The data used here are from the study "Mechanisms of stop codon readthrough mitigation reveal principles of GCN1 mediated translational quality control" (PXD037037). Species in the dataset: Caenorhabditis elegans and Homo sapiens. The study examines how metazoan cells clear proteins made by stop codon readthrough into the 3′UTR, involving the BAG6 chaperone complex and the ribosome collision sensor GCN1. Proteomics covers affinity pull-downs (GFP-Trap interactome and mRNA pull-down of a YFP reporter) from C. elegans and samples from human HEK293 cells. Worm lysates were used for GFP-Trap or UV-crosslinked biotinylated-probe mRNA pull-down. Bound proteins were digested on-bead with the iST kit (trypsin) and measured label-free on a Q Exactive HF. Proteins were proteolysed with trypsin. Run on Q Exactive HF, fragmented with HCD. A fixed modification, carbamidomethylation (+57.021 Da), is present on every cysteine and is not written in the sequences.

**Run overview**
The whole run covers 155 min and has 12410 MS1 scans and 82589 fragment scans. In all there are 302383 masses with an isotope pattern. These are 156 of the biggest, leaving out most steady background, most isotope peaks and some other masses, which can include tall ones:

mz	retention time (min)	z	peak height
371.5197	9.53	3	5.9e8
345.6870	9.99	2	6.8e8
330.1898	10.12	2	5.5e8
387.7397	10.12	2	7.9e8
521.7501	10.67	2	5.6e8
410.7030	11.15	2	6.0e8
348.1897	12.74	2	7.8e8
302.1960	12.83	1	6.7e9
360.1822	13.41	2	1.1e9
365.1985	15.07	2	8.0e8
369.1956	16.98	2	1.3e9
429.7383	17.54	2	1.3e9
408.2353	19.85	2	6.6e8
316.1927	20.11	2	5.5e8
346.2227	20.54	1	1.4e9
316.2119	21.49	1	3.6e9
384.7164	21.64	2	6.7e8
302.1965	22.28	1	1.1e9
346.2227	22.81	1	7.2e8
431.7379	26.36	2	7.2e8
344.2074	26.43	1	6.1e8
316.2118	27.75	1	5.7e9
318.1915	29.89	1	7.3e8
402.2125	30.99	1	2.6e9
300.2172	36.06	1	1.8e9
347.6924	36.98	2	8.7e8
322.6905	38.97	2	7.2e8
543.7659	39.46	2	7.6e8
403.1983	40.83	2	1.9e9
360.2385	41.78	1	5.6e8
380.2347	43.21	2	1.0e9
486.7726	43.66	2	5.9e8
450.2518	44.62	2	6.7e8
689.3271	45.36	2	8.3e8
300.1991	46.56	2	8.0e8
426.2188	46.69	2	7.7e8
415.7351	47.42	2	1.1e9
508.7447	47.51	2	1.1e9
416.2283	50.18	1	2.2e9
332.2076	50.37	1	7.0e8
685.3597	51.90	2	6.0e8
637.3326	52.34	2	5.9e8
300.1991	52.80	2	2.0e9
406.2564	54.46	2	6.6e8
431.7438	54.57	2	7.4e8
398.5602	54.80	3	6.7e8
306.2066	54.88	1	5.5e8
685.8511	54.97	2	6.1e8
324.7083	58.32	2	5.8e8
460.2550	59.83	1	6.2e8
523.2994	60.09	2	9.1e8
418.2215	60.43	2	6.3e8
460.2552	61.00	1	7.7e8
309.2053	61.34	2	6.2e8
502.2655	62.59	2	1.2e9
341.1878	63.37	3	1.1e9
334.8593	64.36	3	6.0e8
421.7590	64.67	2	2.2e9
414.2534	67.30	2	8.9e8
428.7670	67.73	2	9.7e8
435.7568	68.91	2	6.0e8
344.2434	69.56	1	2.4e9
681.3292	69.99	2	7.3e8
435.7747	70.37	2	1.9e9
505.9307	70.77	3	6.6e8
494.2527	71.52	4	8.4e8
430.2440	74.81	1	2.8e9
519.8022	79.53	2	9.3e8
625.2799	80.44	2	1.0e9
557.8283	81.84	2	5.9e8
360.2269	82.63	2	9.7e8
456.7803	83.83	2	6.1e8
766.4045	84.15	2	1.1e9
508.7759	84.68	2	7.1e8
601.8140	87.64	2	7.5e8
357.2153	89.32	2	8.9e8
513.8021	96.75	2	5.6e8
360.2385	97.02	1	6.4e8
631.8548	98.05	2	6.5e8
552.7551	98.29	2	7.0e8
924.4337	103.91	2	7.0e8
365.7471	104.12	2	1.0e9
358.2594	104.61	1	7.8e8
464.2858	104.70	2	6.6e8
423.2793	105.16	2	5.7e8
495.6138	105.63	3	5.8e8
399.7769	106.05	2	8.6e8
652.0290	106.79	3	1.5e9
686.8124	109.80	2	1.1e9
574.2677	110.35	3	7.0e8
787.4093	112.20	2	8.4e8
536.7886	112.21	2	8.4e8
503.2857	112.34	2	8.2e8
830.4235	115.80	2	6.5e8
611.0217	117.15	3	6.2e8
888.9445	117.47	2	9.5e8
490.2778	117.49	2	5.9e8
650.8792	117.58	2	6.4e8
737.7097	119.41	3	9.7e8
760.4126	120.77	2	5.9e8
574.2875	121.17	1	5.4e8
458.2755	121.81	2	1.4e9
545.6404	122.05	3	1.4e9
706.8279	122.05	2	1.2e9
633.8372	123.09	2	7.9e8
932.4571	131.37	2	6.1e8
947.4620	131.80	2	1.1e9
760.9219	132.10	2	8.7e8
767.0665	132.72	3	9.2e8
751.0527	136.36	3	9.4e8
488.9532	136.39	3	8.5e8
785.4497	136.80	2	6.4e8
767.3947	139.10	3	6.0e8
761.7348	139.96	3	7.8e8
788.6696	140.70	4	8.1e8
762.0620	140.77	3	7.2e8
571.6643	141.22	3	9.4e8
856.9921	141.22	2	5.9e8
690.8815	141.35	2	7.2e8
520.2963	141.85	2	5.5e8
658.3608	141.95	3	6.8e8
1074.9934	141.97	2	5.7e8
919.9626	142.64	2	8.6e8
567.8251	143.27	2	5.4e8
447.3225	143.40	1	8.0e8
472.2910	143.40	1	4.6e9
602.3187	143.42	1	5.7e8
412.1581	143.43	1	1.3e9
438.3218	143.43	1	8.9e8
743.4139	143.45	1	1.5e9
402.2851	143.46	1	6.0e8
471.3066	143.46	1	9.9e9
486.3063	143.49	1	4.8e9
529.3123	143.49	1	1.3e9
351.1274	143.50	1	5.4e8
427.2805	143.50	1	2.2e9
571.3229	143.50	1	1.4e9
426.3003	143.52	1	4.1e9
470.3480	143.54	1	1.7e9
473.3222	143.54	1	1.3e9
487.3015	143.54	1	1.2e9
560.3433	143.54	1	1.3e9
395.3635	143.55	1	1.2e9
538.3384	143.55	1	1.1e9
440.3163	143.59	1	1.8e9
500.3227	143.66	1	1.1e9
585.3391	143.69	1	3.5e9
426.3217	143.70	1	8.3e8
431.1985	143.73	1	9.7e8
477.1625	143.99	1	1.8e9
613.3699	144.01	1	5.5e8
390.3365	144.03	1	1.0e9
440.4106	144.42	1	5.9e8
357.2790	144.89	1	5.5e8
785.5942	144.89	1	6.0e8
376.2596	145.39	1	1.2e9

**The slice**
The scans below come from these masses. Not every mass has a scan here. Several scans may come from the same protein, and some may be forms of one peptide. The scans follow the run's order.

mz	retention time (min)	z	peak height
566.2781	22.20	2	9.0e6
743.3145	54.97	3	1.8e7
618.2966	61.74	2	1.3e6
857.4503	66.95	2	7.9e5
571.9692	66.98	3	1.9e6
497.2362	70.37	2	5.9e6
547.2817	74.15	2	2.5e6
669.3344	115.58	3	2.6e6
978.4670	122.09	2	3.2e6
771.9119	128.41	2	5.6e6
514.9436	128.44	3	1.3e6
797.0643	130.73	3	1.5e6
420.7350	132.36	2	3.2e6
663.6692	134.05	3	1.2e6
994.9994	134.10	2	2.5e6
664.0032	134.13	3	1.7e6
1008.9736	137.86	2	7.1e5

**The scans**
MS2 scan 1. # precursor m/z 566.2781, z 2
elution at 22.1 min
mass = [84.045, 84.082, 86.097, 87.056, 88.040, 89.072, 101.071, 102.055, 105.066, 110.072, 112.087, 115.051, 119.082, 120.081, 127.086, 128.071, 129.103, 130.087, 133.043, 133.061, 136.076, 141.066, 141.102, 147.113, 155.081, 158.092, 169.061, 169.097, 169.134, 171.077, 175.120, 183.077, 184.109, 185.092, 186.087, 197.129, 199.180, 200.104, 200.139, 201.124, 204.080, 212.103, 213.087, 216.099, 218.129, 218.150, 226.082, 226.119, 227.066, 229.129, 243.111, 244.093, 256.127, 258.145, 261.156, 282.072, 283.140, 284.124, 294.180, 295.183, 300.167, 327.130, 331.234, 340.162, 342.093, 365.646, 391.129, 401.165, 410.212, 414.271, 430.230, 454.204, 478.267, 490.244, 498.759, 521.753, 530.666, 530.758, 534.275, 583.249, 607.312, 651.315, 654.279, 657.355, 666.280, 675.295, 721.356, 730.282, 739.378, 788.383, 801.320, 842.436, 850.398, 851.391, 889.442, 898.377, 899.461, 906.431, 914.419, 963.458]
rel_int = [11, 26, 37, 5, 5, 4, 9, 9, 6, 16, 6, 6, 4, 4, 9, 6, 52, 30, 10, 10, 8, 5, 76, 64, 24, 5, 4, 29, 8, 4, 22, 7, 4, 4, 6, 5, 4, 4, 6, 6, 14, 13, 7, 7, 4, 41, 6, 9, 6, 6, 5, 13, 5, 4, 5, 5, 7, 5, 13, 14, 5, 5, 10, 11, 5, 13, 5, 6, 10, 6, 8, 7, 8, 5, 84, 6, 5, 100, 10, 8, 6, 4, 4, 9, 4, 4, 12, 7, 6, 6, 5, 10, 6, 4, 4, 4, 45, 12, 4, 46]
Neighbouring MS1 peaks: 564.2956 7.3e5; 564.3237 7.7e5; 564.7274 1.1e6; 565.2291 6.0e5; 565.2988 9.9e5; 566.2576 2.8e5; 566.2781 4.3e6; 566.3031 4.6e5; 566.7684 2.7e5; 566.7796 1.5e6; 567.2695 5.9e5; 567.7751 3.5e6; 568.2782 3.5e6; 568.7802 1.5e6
Matches:
  APGGQNEM[Oxidation]LAK (0.99)
From: Surfeit locus protein 4 homolog (sft-4, Q18864)
Assigned peaks: y10^2+ at 530.758; y10-CH4SO^2+ at 498.759; a2 at 141.102; y1 at 147.113; y1-H2O at 129.103; y9 at 963.458; y9-CH4SO at 899.461; y2 at 218.150; immonium L/I at 86.097; y1-NH3 at 130.087; b2 at 169.097; immonium K-NH3 at 84.082; int(PG) at 155.081; int(PGG) at 212.103; int(NE) at 244.093; y6 at 721.356; y8 at 906.431; int(PGGQ) at 340.162; immonium E-H2O at 84.045; prec-CH4SO^2+ at 534.275; y3 at 331.234; y8-CH4SO at 842.436; immonium Q at 101.071; immonium E at 102.055; y6-CH4SO at 657.355; b3 at 226.119; int(PG-CO) at 127.086; int(PGGQNE) at 583.249; y4 at 478.267; int(NE-CO) at 216.099; int(PGGQN) at 454.204; b4 at 283.140; int(GQ) at 186.087; int(NE-H2O) at 226.082; y10-H2O^2+ at 521.753; y2-H2O at 200.139; int(GG) at 115.051; y4-CH4SO at 414.271; y5 at 607.312; y2-NH3 at 201.124; int(QN) at 243.111; int(NEM[Oxidation]) at 391.129; int(GQ-CO) at 158.092; immonium N at 87.056; b8 at 801.320; b7 at 654.279

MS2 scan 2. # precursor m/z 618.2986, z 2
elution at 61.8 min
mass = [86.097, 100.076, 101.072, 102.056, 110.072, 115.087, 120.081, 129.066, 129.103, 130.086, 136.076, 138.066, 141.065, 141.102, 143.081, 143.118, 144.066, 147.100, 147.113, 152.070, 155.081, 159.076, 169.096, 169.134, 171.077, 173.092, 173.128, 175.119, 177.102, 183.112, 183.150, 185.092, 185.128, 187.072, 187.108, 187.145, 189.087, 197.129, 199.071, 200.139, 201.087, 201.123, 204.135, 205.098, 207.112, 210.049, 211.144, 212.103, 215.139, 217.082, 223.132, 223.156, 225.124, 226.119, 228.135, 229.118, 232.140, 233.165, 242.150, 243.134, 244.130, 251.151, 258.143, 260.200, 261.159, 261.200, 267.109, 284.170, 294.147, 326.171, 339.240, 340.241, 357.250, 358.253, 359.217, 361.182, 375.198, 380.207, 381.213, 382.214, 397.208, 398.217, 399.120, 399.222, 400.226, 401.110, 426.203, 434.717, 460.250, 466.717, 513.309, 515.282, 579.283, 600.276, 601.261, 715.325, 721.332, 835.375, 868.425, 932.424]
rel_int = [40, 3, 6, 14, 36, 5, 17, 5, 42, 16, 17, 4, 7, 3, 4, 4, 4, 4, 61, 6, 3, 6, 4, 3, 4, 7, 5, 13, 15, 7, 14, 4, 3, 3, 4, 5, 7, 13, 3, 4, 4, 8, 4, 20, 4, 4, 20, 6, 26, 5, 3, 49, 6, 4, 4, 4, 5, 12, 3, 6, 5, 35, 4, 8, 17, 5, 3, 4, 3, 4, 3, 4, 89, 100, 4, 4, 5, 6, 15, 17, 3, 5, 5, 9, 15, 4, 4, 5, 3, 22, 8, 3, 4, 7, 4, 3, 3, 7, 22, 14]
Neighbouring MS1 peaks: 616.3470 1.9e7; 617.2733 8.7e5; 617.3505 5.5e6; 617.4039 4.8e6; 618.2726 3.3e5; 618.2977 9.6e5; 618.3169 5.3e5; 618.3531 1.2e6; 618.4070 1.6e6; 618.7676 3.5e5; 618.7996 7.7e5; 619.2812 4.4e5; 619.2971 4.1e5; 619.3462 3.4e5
Matches:
  GFVPNM[Oxidation]NVEGR (0.90)
From: RNA-splicing ligase RtcB homolog (rtcb-1, P90838)
Assigned peaks: y8^2+ at 466.717; y8-CH4SO at 868.425; b2 at 205.098; immonium F at 120.081; a2 at 177.102; immonium E at 102.056; y8 at 932.424; y1 at 175.119; y7 at 835.375; y8-CH4SO^2+ at 434.717; y2 at 232.140; y3 at 361.182; y4 at 460.250; y6 at 721.332

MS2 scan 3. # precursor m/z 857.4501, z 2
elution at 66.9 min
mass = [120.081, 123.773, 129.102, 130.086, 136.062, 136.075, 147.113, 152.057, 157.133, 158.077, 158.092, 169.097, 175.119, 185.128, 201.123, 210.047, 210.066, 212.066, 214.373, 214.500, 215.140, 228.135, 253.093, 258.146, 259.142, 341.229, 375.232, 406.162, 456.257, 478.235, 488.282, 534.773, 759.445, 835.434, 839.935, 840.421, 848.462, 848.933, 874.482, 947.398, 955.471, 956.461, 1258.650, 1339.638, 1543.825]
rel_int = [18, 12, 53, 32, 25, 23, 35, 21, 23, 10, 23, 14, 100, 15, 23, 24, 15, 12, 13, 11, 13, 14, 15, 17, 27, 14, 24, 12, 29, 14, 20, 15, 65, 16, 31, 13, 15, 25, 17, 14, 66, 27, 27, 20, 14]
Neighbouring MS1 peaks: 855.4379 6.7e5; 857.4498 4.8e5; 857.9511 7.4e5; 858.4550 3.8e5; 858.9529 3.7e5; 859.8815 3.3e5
Matches:
  ALRDQQQDIAAEVTR (0.99)
From: Prefoldin subunit 2 (pfd-2, Q9N5M2)
Assigned peaks: y1 at 175.119; b8 at 955.471; y7 at 759.445; b4 at 456.257; y2-NH3 at 259.142; y11 at 1258.650; prec-NH3^2+ at 848.933; y3 at 375.232; a2 at 157.133; y1-NH3 at 158.092; int(VT) at 201.123; b12 at 1339.638; b9^2+ at 534.773; b2 at 185.128; b8^2+ at 478.235; b3 at 341.229; b7 at 840.421

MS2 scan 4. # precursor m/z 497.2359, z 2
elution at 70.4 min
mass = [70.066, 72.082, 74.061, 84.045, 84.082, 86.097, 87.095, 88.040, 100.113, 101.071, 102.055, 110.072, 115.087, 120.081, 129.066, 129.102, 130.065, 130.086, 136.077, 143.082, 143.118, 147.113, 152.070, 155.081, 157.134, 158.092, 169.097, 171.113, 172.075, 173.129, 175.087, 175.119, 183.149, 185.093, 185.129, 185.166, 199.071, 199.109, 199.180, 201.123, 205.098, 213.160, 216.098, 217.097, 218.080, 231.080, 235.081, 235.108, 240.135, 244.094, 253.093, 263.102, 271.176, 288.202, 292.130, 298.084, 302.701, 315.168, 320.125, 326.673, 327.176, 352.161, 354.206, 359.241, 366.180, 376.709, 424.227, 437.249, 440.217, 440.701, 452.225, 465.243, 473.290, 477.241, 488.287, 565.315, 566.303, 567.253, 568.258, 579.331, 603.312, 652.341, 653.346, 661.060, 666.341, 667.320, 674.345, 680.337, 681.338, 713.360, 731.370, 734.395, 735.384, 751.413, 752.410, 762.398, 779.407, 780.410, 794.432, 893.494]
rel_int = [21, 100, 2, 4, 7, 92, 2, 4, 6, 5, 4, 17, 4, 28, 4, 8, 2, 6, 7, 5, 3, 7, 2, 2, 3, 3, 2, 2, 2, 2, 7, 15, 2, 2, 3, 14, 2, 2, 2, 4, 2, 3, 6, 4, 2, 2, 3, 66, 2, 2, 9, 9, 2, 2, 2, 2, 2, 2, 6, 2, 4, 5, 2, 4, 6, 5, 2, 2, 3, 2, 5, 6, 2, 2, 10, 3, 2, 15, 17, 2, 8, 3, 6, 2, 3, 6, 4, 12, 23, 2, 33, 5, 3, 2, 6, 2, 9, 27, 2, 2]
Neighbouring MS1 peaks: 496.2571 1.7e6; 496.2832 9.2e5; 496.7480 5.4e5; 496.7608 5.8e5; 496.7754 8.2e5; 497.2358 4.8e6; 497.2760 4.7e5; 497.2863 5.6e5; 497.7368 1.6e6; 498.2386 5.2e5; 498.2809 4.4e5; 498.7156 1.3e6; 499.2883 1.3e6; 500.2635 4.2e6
Matches:
  DFGADEALR (0.99)
From: Delta(3,5)-Delta(2,4)-dienoyl-CoA isomerase, mitochondrial (CELE_Y25C1A.13, Q9TYL2)
Assigned peaks: immonium L/I at 86.097; a2 at 235.108; y7 at 731.370; immonium F at 120.081; y1 at 175.119; y4 at 488.287; b2 at 263.102; y5 at 603.312; b3 at 320.125; immonium E at 102.055; y6 at 674.345; immonium E-H2O at 84.045; y3 at 359.241; a1 at 88.040; y1-NH3 at 158.092; int(GAD) at 244.094; y2-NH3 at 271.176; y2 at 288.202; y7-H2O at 713.360; a3 at 292.130

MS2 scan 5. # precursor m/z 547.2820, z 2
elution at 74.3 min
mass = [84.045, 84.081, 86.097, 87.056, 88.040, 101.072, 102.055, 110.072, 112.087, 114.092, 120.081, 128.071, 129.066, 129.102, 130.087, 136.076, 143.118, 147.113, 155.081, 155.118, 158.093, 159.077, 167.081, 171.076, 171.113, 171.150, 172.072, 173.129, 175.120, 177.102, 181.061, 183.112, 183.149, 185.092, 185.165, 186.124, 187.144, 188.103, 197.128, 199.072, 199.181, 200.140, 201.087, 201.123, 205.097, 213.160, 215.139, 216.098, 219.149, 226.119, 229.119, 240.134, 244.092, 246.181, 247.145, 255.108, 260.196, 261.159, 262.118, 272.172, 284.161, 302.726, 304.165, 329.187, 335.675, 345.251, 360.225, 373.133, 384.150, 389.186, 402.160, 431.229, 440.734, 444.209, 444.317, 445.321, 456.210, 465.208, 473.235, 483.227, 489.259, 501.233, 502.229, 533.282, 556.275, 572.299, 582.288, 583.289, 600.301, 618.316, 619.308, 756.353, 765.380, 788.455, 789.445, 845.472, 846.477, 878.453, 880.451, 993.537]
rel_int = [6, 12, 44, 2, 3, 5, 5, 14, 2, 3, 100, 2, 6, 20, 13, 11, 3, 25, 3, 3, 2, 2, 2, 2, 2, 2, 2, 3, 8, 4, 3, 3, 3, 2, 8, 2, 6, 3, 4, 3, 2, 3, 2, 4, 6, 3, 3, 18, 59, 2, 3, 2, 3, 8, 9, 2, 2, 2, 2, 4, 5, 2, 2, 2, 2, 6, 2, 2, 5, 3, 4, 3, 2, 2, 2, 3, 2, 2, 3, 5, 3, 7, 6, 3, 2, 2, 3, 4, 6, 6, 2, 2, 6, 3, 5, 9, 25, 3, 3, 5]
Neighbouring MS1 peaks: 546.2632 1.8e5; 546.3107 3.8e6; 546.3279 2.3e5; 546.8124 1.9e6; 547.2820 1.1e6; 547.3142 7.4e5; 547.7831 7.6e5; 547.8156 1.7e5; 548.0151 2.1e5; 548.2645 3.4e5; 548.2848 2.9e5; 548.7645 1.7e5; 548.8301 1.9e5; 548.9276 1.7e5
Matches:
  TNLFEENVK (0.99)
From: RNA-splicing ligase RtcB homolog (rtcb-1, P90838)
Assigned peaks: immonium F at 120.081; immonium L/I at 86.097; y1 at 147.113; y1-H2O at 129.102; b2 at 216.098; y1-NH3 at 130.087; immonium K-NH3 at 84.081; y2 at 246.181; y5-H2O at 600.301; immonium E-H2O at 84.045; y5 at 618.316; y6 at 765.380; immonium E at 102.055; b2-NH3 at 199.072; y7 at 878.453; a2 at 188.103; immonium N at 87.056; b3 at 329.187; y3 at 360.225; int(EEN) at 373.133

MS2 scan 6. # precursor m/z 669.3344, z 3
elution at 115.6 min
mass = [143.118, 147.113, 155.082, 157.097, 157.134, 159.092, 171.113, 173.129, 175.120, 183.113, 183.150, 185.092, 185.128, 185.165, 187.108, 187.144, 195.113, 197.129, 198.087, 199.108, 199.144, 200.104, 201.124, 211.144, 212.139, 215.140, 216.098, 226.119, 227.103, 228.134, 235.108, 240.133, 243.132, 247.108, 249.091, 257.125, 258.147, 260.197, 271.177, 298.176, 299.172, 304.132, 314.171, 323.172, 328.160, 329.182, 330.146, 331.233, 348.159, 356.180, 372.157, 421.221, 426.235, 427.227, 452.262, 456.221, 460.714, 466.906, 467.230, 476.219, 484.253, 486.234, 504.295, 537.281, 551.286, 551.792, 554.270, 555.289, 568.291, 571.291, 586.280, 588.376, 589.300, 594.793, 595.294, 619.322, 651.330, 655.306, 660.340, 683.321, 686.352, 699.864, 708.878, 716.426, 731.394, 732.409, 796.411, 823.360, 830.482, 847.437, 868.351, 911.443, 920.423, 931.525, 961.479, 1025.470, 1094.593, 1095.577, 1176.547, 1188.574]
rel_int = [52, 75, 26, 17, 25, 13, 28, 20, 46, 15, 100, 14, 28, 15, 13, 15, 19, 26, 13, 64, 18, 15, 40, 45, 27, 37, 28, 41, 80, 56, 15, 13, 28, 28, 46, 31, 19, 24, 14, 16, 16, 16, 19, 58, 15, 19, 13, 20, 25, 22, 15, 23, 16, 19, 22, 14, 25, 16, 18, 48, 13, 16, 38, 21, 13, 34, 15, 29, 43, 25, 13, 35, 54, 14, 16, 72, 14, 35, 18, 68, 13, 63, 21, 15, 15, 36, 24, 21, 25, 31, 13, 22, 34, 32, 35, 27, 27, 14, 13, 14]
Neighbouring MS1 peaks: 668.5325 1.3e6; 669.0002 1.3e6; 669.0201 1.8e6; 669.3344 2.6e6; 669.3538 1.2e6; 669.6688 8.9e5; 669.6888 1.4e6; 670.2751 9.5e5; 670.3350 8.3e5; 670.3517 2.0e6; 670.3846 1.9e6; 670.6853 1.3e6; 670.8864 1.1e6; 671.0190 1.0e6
Matches:
  AVGAQGAPLSQNDIDFVM[Oxidation]R selected as M+1 (0.99)
From: ShKT domain-containing protein (tyr-4, O01497)
Assigned peaks: y5-CH4SO at 619.322; y5 at 683.321; b3 at 228.134; a2 at 143.118; y1 at 175.120; y4 at 568.291; y4-CH4SO at 504.295; y6-CH4SO at 732.409; y8-CH4SO at 961.479; y7-CH4SO at 847.437; b7 at 555.289; b2 at 171.113; y8 at 1025.470; y6 at 796.411; y3 at 421.221; y7 at 911.443; b7-H2O at 537.281; b5 at 427.227; b6-NH3 at 467.230; b4 at 299.172; a4 at 271.177; y7^2+ at 456.221; b6 at 484.253

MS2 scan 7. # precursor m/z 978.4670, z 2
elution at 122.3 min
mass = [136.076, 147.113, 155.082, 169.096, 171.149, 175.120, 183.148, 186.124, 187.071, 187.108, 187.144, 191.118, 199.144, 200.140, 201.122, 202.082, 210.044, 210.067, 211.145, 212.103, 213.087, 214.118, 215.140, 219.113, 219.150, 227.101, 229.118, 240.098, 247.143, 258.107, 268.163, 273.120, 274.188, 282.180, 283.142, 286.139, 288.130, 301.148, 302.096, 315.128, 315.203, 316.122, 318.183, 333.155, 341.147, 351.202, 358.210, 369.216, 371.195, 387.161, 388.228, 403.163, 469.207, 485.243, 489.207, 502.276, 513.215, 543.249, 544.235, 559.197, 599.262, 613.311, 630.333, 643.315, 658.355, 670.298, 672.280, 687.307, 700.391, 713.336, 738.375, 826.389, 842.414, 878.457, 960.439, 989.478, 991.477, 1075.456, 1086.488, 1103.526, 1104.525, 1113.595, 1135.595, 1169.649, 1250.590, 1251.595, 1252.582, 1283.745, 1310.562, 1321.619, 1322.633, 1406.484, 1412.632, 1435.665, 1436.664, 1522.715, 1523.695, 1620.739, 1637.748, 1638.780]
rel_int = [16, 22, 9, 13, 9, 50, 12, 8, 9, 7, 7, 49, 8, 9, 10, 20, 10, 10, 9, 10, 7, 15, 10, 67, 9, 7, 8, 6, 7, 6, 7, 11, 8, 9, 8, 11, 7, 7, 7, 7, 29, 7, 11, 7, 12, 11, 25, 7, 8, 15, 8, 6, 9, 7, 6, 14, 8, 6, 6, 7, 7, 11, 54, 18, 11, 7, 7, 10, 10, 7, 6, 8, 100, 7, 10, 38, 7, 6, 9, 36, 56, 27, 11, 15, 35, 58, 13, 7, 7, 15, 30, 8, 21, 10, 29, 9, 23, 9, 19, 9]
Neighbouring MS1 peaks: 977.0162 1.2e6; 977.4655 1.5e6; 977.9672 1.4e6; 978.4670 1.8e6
Matches:
  AFVNSN[Deamidated]AFNFPDQNNVR selected as M+1 (0.75)
  AFVNSNAFNFPDQNNVR selected as M+2 (0.10)
The 1 Da shift has two readings: isotope or deamidation.
From: ZP domain-containing protein (cutl-16, Q09586)
Assigned peaks, taking the likeliest candidate: y7 at 842.414; b2 at 219.113; y10 isotope at 1251.595; y9 isotope at 1104.525; y5 at 630.333; y1 at 175.120; a2 at 191.118; y8 at 989.478; y9 at 1103.526; y10 at 1250.590; y11 isotope at 1322.633; y12 at 1436.664; y13 at 1523.695; y14 at 1637.748; y11 at 1321.619; y4 at 502.276; int(PDQ) at 341.147; b3 at 318.183; y5-NH3 at 613.311; b7-H2O at 687.307; y9-NH3 at 1086.488; y2 at 274.188; y3 at 388.228; int(AFN) at 333.155; y4-NH3 at 485.243

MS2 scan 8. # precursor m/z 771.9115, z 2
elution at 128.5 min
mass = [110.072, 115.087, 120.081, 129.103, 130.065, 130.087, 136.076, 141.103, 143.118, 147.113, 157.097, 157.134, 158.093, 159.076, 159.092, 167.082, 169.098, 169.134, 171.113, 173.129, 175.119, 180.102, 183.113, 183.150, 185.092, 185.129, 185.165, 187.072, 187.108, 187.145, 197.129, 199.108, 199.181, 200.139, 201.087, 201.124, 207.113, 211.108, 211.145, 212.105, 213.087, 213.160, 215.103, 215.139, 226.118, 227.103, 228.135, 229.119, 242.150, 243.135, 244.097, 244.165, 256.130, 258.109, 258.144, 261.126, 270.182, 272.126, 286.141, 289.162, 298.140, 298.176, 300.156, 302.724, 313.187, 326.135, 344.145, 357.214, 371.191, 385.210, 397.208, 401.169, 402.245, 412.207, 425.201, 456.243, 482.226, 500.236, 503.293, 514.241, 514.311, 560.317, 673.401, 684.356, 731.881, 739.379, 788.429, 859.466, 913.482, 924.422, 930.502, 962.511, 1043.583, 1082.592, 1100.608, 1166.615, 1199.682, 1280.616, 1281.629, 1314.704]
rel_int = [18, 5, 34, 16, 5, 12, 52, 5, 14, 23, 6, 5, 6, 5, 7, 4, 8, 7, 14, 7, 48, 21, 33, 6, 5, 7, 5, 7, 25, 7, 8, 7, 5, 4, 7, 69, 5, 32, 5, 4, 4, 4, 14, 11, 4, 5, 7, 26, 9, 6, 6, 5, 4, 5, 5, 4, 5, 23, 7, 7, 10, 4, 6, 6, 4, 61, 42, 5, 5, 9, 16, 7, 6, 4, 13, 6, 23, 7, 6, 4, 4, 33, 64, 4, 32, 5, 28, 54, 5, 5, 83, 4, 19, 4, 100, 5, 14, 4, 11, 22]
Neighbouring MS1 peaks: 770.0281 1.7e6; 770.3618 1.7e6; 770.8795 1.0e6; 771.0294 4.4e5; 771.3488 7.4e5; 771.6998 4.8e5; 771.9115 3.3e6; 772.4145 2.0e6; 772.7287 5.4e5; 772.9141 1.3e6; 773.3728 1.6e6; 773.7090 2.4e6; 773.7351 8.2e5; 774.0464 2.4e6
Matches:
  EVDVGLAADIGTLNR (0.99)
From: Delta(3,5)-Delta(2,4)-dienoyl-CoA isomerase, mitochondrial (CELE_Y25C1A.13, Q9TYL2)
Assigned peaks: y11 at 1100.608; y9 at 930.502; a2 at 201.124; y6 at 673.401; b3-H2O at 326.135; y8 at 859.466; y1 at 175.119; b3 at 344.145; y5 at 560.317; b2-H2O at 211.108; y7 at 788.429; b2 at 229.119; int(VD-CO) at 187.108; b5-H2O at 482.226; int(DVG) at 272.126; y13 at 1314.704; y10 at 1043.583; int(VG-CO) at 129.103; int(GL) at 171.113; int(GL-CO) at 143.118; y12 at 1199.682; int(VD) at 215.103; b4-H2O at 425.201; int(TL) at 215.139; int(DVGL) at 385.210; int(GLA) at 242.150; int(TL-H2O) at 197.129; b5 at 500.236; int(TL-CO) at 187.145; int(DIG) at 286.141; int(AD) at 187.072; y2 at 289.162; int(LA) at 185.129; int(LN) at 228.135; y4 at 503.293; int(ADI) at 300.156; y3 at 402.245; y1-NH3 at 158.093; int(VG) at 157.097; int(VDVG) at 371.191; int(GT) at 159.076; int(LA-CO) at 157.134; int(AAD) at 258.109; int(VGL) at 270.182; y9-NH3 at 913.482; b7 at 684.356; y11-H2O at 1082.592; int(LN-CO) at 200.139; int(GLAA) at 313.187

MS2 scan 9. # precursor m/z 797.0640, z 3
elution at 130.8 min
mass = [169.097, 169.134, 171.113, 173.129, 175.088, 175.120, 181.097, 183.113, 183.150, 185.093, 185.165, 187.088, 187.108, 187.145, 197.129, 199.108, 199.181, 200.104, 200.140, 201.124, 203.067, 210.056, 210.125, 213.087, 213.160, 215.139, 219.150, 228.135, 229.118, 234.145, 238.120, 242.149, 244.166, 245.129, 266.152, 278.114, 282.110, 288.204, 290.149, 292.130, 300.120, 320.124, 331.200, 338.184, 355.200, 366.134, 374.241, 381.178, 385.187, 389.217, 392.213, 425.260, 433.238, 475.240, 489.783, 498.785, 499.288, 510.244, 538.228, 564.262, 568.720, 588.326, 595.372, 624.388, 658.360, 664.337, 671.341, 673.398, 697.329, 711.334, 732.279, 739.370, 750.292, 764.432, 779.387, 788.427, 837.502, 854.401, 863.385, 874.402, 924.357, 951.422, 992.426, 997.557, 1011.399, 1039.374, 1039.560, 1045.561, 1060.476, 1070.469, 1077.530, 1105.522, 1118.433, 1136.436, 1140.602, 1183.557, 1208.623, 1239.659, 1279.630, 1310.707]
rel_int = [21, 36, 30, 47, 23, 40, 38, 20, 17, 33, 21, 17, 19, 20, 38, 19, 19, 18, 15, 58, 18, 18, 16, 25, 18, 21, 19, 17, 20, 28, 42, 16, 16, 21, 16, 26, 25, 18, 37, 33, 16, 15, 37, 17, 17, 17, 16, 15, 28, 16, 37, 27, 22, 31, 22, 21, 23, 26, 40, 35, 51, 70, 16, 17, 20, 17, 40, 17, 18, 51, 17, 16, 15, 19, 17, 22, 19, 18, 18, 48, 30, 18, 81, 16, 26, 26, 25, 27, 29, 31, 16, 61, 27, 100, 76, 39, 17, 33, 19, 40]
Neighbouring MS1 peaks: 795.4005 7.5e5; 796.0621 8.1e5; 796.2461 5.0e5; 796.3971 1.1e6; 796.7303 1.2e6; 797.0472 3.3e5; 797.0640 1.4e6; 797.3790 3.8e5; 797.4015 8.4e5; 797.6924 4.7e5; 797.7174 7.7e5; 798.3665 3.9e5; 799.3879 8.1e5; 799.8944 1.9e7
Matches:
  SDYQSVDPSVAVTSDEIAVHLR selected as M+1 (0.90)
From: SRCR domain-containing protein (C06B8.7, O17575)
Assigned peaks: y10 at 1140.602; y1 at 175.120; y12 at 1310.707; y11 at 1239.659; b10-H2O at 1060.476; y3 at 425.260; y9 at 1039.560; y15-H2O^2+ at 788.427; y7 at 837.502; b2 at 203.067; y2 at 288.204; b3 at 366.134; y5 at 595.372

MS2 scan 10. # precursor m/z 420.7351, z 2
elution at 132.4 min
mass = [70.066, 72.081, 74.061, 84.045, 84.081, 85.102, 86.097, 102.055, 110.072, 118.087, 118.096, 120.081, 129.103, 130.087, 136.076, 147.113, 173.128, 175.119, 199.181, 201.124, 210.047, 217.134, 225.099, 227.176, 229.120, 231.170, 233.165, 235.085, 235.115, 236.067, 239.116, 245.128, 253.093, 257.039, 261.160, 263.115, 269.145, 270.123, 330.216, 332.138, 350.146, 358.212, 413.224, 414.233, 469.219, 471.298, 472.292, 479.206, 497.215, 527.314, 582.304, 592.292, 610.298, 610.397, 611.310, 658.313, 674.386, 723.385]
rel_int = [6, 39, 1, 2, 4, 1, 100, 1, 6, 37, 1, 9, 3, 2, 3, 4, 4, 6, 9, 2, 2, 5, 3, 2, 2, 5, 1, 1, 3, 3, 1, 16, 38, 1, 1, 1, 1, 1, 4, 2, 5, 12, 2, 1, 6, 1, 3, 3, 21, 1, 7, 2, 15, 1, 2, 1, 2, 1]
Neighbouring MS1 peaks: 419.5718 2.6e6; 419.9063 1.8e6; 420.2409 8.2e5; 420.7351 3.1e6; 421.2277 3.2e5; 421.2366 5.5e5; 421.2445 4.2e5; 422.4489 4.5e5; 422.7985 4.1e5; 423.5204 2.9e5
Matches:
  DHPFLLV (0.95)
From: SMB domain-containing protein (sbsp-1, O18003)
Assigned peaks: immonium L/I at 86.097; immonium V at 72.081; b2 at 253.093; y1 at 118.087; b4 at 497.215; int(PF) at 245.128; b5 at 610.298; int(PFL) at 358.212; immonium F at 120.081; int(LL-CO) at 199.181; a5 at 582.304; a4 at 469.219; immonium P at 70.066; immonium H at 110.072; y2 at 231.170; b3 at 350.146; int(PF-CO) at 217.134; b4-H2O at 479.206; a2 at 225.099; int(LL) at 227.176; b5-H2O at 592.292; b3-H2O at 332.138; int(FL-CO) at 233.165; int(PFLL) at 471.298; b6 at 723.385; b2-H2O at 235.085; int(FL) at 261.160

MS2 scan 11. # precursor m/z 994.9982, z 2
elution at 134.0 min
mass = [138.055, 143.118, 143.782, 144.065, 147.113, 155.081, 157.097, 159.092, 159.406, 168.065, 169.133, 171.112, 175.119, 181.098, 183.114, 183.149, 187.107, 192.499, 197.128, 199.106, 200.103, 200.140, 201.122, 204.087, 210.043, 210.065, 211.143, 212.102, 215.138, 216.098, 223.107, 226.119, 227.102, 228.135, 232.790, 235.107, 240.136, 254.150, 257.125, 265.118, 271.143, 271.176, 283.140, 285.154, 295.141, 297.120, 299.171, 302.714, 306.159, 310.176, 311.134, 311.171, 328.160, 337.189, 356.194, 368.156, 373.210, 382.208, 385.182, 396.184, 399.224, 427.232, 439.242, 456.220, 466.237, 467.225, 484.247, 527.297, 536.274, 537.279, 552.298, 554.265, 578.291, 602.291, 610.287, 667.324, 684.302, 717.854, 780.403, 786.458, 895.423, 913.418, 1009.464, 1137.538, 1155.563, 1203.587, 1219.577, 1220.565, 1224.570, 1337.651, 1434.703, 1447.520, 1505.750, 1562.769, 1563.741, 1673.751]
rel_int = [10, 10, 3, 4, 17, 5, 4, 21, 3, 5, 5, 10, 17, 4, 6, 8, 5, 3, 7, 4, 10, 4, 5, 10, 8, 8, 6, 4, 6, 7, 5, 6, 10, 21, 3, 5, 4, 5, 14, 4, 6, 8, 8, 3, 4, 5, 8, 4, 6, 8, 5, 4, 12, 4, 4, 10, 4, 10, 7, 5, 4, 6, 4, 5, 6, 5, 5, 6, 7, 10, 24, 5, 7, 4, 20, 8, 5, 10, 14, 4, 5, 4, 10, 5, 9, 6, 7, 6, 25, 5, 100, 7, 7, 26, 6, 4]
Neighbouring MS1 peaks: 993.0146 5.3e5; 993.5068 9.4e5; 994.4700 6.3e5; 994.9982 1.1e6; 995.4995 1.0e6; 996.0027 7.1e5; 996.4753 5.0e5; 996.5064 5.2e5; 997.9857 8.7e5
Matches:
  AVGAQGAPLSQNDIDFVMR (0.99)
From: ShKT domain-containing protein (tyr-4, O01497)
Assigned peaks: y12 at 1434.703; y14 at 1562.769; y10 at 1224.570; y4 at 552.298; b3 at 228.135; y1 at 175.119; int(GAQ) at 257.125; y6 at 780.403; int(AQGA) at 328.160; y12^2+ at 717.854; b2 at 171.112; int(AQ) at 200.103; y8 at 1009.464; b7-H2O at 537.279; a2 at 143.118; y5 at 667.324; a4 at 271.176; b4 at 299.171; int(PL-CO) at 183.149; y13 at 1505.750; int(SQ) at 216.098; y2 at 306.159; b5 at 427.232; int(PL) at 211.143; int(LS-H2O) at 183.114; int(GAP) at 226.119; b6-H2O at 466.237; y9 at 1137.538; int(LS) at 201.122; y11 at 1337.651; y7 at 895.423; b6 at 484.247; b6-NH3 at 467.225; int(VGAQ) at 356.194; int(VG) at 157.097; a3 at 200.140

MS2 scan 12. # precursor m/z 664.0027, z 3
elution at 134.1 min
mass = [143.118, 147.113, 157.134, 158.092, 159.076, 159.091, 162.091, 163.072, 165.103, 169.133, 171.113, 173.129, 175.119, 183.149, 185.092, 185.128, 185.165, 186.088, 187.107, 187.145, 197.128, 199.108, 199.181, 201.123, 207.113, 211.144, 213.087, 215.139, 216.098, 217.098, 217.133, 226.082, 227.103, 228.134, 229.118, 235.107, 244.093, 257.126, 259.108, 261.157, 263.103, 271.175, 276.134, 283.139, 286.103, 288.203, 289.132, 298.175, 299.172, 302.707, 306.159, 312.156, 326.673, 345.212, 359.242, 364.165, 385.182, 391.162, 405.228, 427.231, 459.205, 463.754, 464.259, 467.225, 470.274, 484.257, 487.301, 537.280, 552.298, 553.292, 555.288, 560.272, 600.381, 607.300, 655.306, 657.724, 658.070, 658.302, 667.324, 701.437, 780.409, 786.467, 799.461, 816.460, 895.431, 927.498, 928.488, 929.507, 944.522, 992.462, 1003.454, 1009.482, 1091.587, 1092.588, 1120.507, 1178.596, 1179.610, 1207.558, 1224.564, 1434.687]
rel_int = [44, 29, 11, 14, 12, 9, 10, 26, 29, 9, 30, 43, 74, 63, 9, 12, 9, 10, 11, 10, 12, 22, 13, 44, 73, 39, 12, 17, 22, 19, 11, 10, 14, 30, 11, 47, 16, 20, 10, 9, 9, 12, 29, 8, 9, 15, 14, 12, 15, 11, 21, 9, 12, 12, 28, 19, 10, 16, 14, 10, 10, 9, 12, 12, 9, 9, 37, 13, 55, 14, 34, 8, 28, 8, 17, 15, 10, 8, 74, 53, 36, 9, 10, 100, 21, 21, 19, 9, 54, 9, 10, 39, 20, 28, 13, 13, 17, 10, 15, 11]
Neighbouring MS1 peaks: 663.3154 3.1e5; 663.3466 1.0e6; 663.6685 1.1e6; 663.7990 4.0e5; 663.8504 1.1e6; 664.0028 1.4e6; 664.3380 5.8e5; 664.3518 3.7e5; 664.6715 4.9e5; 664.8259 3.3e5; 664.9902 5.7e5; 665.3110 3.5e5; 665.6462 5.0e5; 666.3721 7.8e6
Matches:
  AVGAQGAPLSQNDIDFVMR selected as M+1 (0.99)
From: ShKT domain-containing protein (tyr-4, O01497)
Assigned peaks: y5 at 667.324; y1 at 175.119; y4 at 552.298; a2 at 143.118; y8 at 1009.482; y6 at 780.409; b7 at 555.288; b2 at 171.113; b3 at 228.134; y7 at 895.431; y2 at 306.159; int(GAQ) at 257.126; int(PLSQND) at 655.306; y10 at 1224.564; b4 at 299.172; y1-NH3 at 158.092; y3 at 405.228; y2-NH3 at 289.132; b7-H2O at 537.280; y9-NH3 at 1120.507; b6-NH3 at 467.225; a4 at 271.175; int(PLS) at 298.175; b5 at 427.231; b6 at 484.257; y8-NH3 at 992.462; y9-H2O^2+ at 560.272

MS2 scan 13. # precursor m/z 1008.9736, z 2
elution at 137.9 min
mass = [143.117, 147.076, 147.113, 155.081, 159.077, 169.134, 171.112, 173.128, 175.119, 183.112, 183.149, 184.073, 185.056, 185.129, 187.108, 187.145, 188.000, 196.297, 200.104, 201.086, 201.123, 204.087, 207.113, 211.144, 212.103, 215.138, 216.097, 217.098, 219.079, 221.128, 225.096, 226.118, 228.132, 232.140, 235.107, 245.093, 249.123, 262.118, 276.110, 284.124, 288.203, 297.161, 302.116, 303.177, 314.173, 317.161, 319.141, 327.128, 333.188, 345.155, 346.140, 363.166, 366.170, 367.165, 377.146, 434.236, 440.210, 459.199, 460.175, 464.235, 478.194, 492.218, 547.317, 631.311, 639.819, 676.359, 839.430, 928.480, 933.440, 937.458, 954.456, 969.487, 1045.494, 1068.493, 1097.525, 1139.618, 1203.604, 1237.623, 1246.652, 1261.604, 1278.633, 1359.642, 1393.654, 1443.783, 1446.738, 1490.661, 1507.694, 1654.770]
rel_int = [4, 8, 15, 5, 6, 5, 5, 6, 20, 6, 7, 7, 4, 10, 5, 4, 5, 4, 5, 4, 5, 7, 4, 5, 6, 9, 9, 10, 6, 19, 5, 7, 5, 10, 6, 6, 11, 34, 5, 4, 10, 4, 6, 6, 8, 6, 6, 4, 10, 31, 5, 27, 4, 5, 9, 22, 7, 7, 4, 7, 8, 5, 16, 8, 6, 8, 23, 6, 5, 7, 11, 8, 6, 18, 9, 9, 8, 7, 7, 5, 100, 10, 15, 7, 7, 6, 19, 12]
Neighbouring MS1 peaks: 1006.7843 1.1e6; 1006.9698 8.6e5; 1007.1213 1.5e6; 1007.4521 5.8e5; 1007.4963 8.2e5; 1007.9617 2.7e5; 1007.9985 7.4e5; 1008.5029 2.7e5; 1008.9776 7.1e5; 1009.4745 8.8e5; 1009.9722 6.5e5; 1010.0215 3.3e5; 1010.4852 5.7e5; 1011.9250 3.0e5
Matches:
  FNTFNDPLNDYELTTGR (0.99)
From: SRCR domain-containing protein (C06B8.7, O17575)
Assigned peaks: y11 at 1278.633; b2 at 262.118; b3-H2O at 345.155; b3 at 363.166; y7 at 839.430; y4 at 434.236; y1 at 175.119; int(TF-CO) at 221.128; y13 at 1507.694; y9 at 1068.493; y5 at 547.317; y12 at 1393.654; y14 at 1654.770; y8 at 954.456; int(TF) at 249.123; y2 at 232.140; y3 at 333.188; int(NT) at 216.097; int(LT) at 215.138; int(FND) at 377.146; int(TFND) at 478.194; y11-NH3^2+ at 631.311; y6 at 676.359; int(PL-CO) at 183.149; int(TG) at 159.077; b2-NH3 at 245.093; y13-NH3 at 1490.661; y11^2+ at 639.819; int(PL) at 211.144; b3-NH3 at 346.140; y11-NH3 at 1261.604; int(LN) at 228.132; b4-H2O at 492.218; int(LT-CO) at 187.145; int(NDP) at 327.128

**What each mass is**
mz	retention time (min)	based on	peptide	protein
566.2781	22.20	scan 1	APGGQNEM[Oxidation]LAK	sft-4
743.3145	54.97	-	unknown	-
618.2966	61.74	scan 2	GFVPNM[Oxidation]NVEGR	rtcb-1
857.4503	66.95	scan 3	ALRDQQQDIAAEVTR	pfd-2
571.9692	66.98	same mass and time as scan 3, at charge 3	ALRDQQQDIAAEVTR	pfd-2
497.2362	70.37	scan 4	DFGADEALR	Delta(3,5)-Delta(2,4)-dienoyl-CoA isomerase, mitochondrial (Q9TYL2)
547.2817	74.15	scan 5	TNLFEENVK	rtcb-1
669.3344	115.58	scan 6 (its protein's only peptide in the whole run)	AVGAQGAPLSQNDIDFVM[Oxidation]R selected as M+1	tyr-4 (rests on one peptide)
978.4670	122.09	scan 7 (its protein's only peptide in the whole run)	AFVNSN[Deamidated]AFNFPDQNNVR selected as M+1 (uncertain)	cutl-16 (rests on one peptide)
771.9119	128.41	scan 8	EVDVGLAADIGTLNR	Delta(3,5)-Delta(2,4)-dienoyl-CoA isomerase, mitochondrial (Q9TYL2)
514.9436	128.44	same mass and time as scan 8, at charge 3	EVDVGLAADIGTLNR	Delta(3,5)-Delta(2,4)-dienoyl-CoA isomerase, mitochondrial (Q9TYL2)
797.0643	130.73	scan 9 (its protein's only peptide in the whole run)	SDYQSVDPSVAVTSDEIAVHLR selected as M+1	C06B8.7 (rests on one peptide)
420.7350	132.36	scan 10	DHPFLLV	sbsp-1
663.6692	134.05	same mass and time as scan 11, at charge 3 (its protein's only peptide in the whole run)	AVGAQGAPLSQNDIDFVMR	tyr-4 (rests on one peptide)
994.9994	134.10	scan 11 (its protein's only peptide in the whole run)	AVGAQGAPLSQNDIDFVMR	tyr-4 (rests on one peptide)
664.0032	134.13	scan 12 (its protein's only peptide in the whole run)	AVGAQGAPLSQNDIDFVMR selected as M+1	tyr-4 (rests on one peptide)
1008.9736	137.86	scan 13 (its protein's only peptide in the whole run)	FNTFNDPLNDYELTTGR	C06B8.7 (rests on one peptide)

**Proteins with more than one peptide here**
- Scans 2 and 5: 2 peptides of RNA-splicing ligase RtcB homolog (rtcb-1, P90838). These scans cover residues 25-35 and 129-137 of its 505 residues.
- Scans 4 and 8: 2 peptides of Delta(3,5)-Delta(2,4)-dienoyl-CoA isomerase, mitochondrial (CELE_Y25C1A.13, Q9TYL2). These scans cover residues 169-183 and 203-211 of its 297 residues.
- Scans 9 and 13: 2 peptides of SRCR domain-containing protein (C06B8.7, O17575). These scans cover residues 2321-2342 and 2625-2641 of its 3118 residues.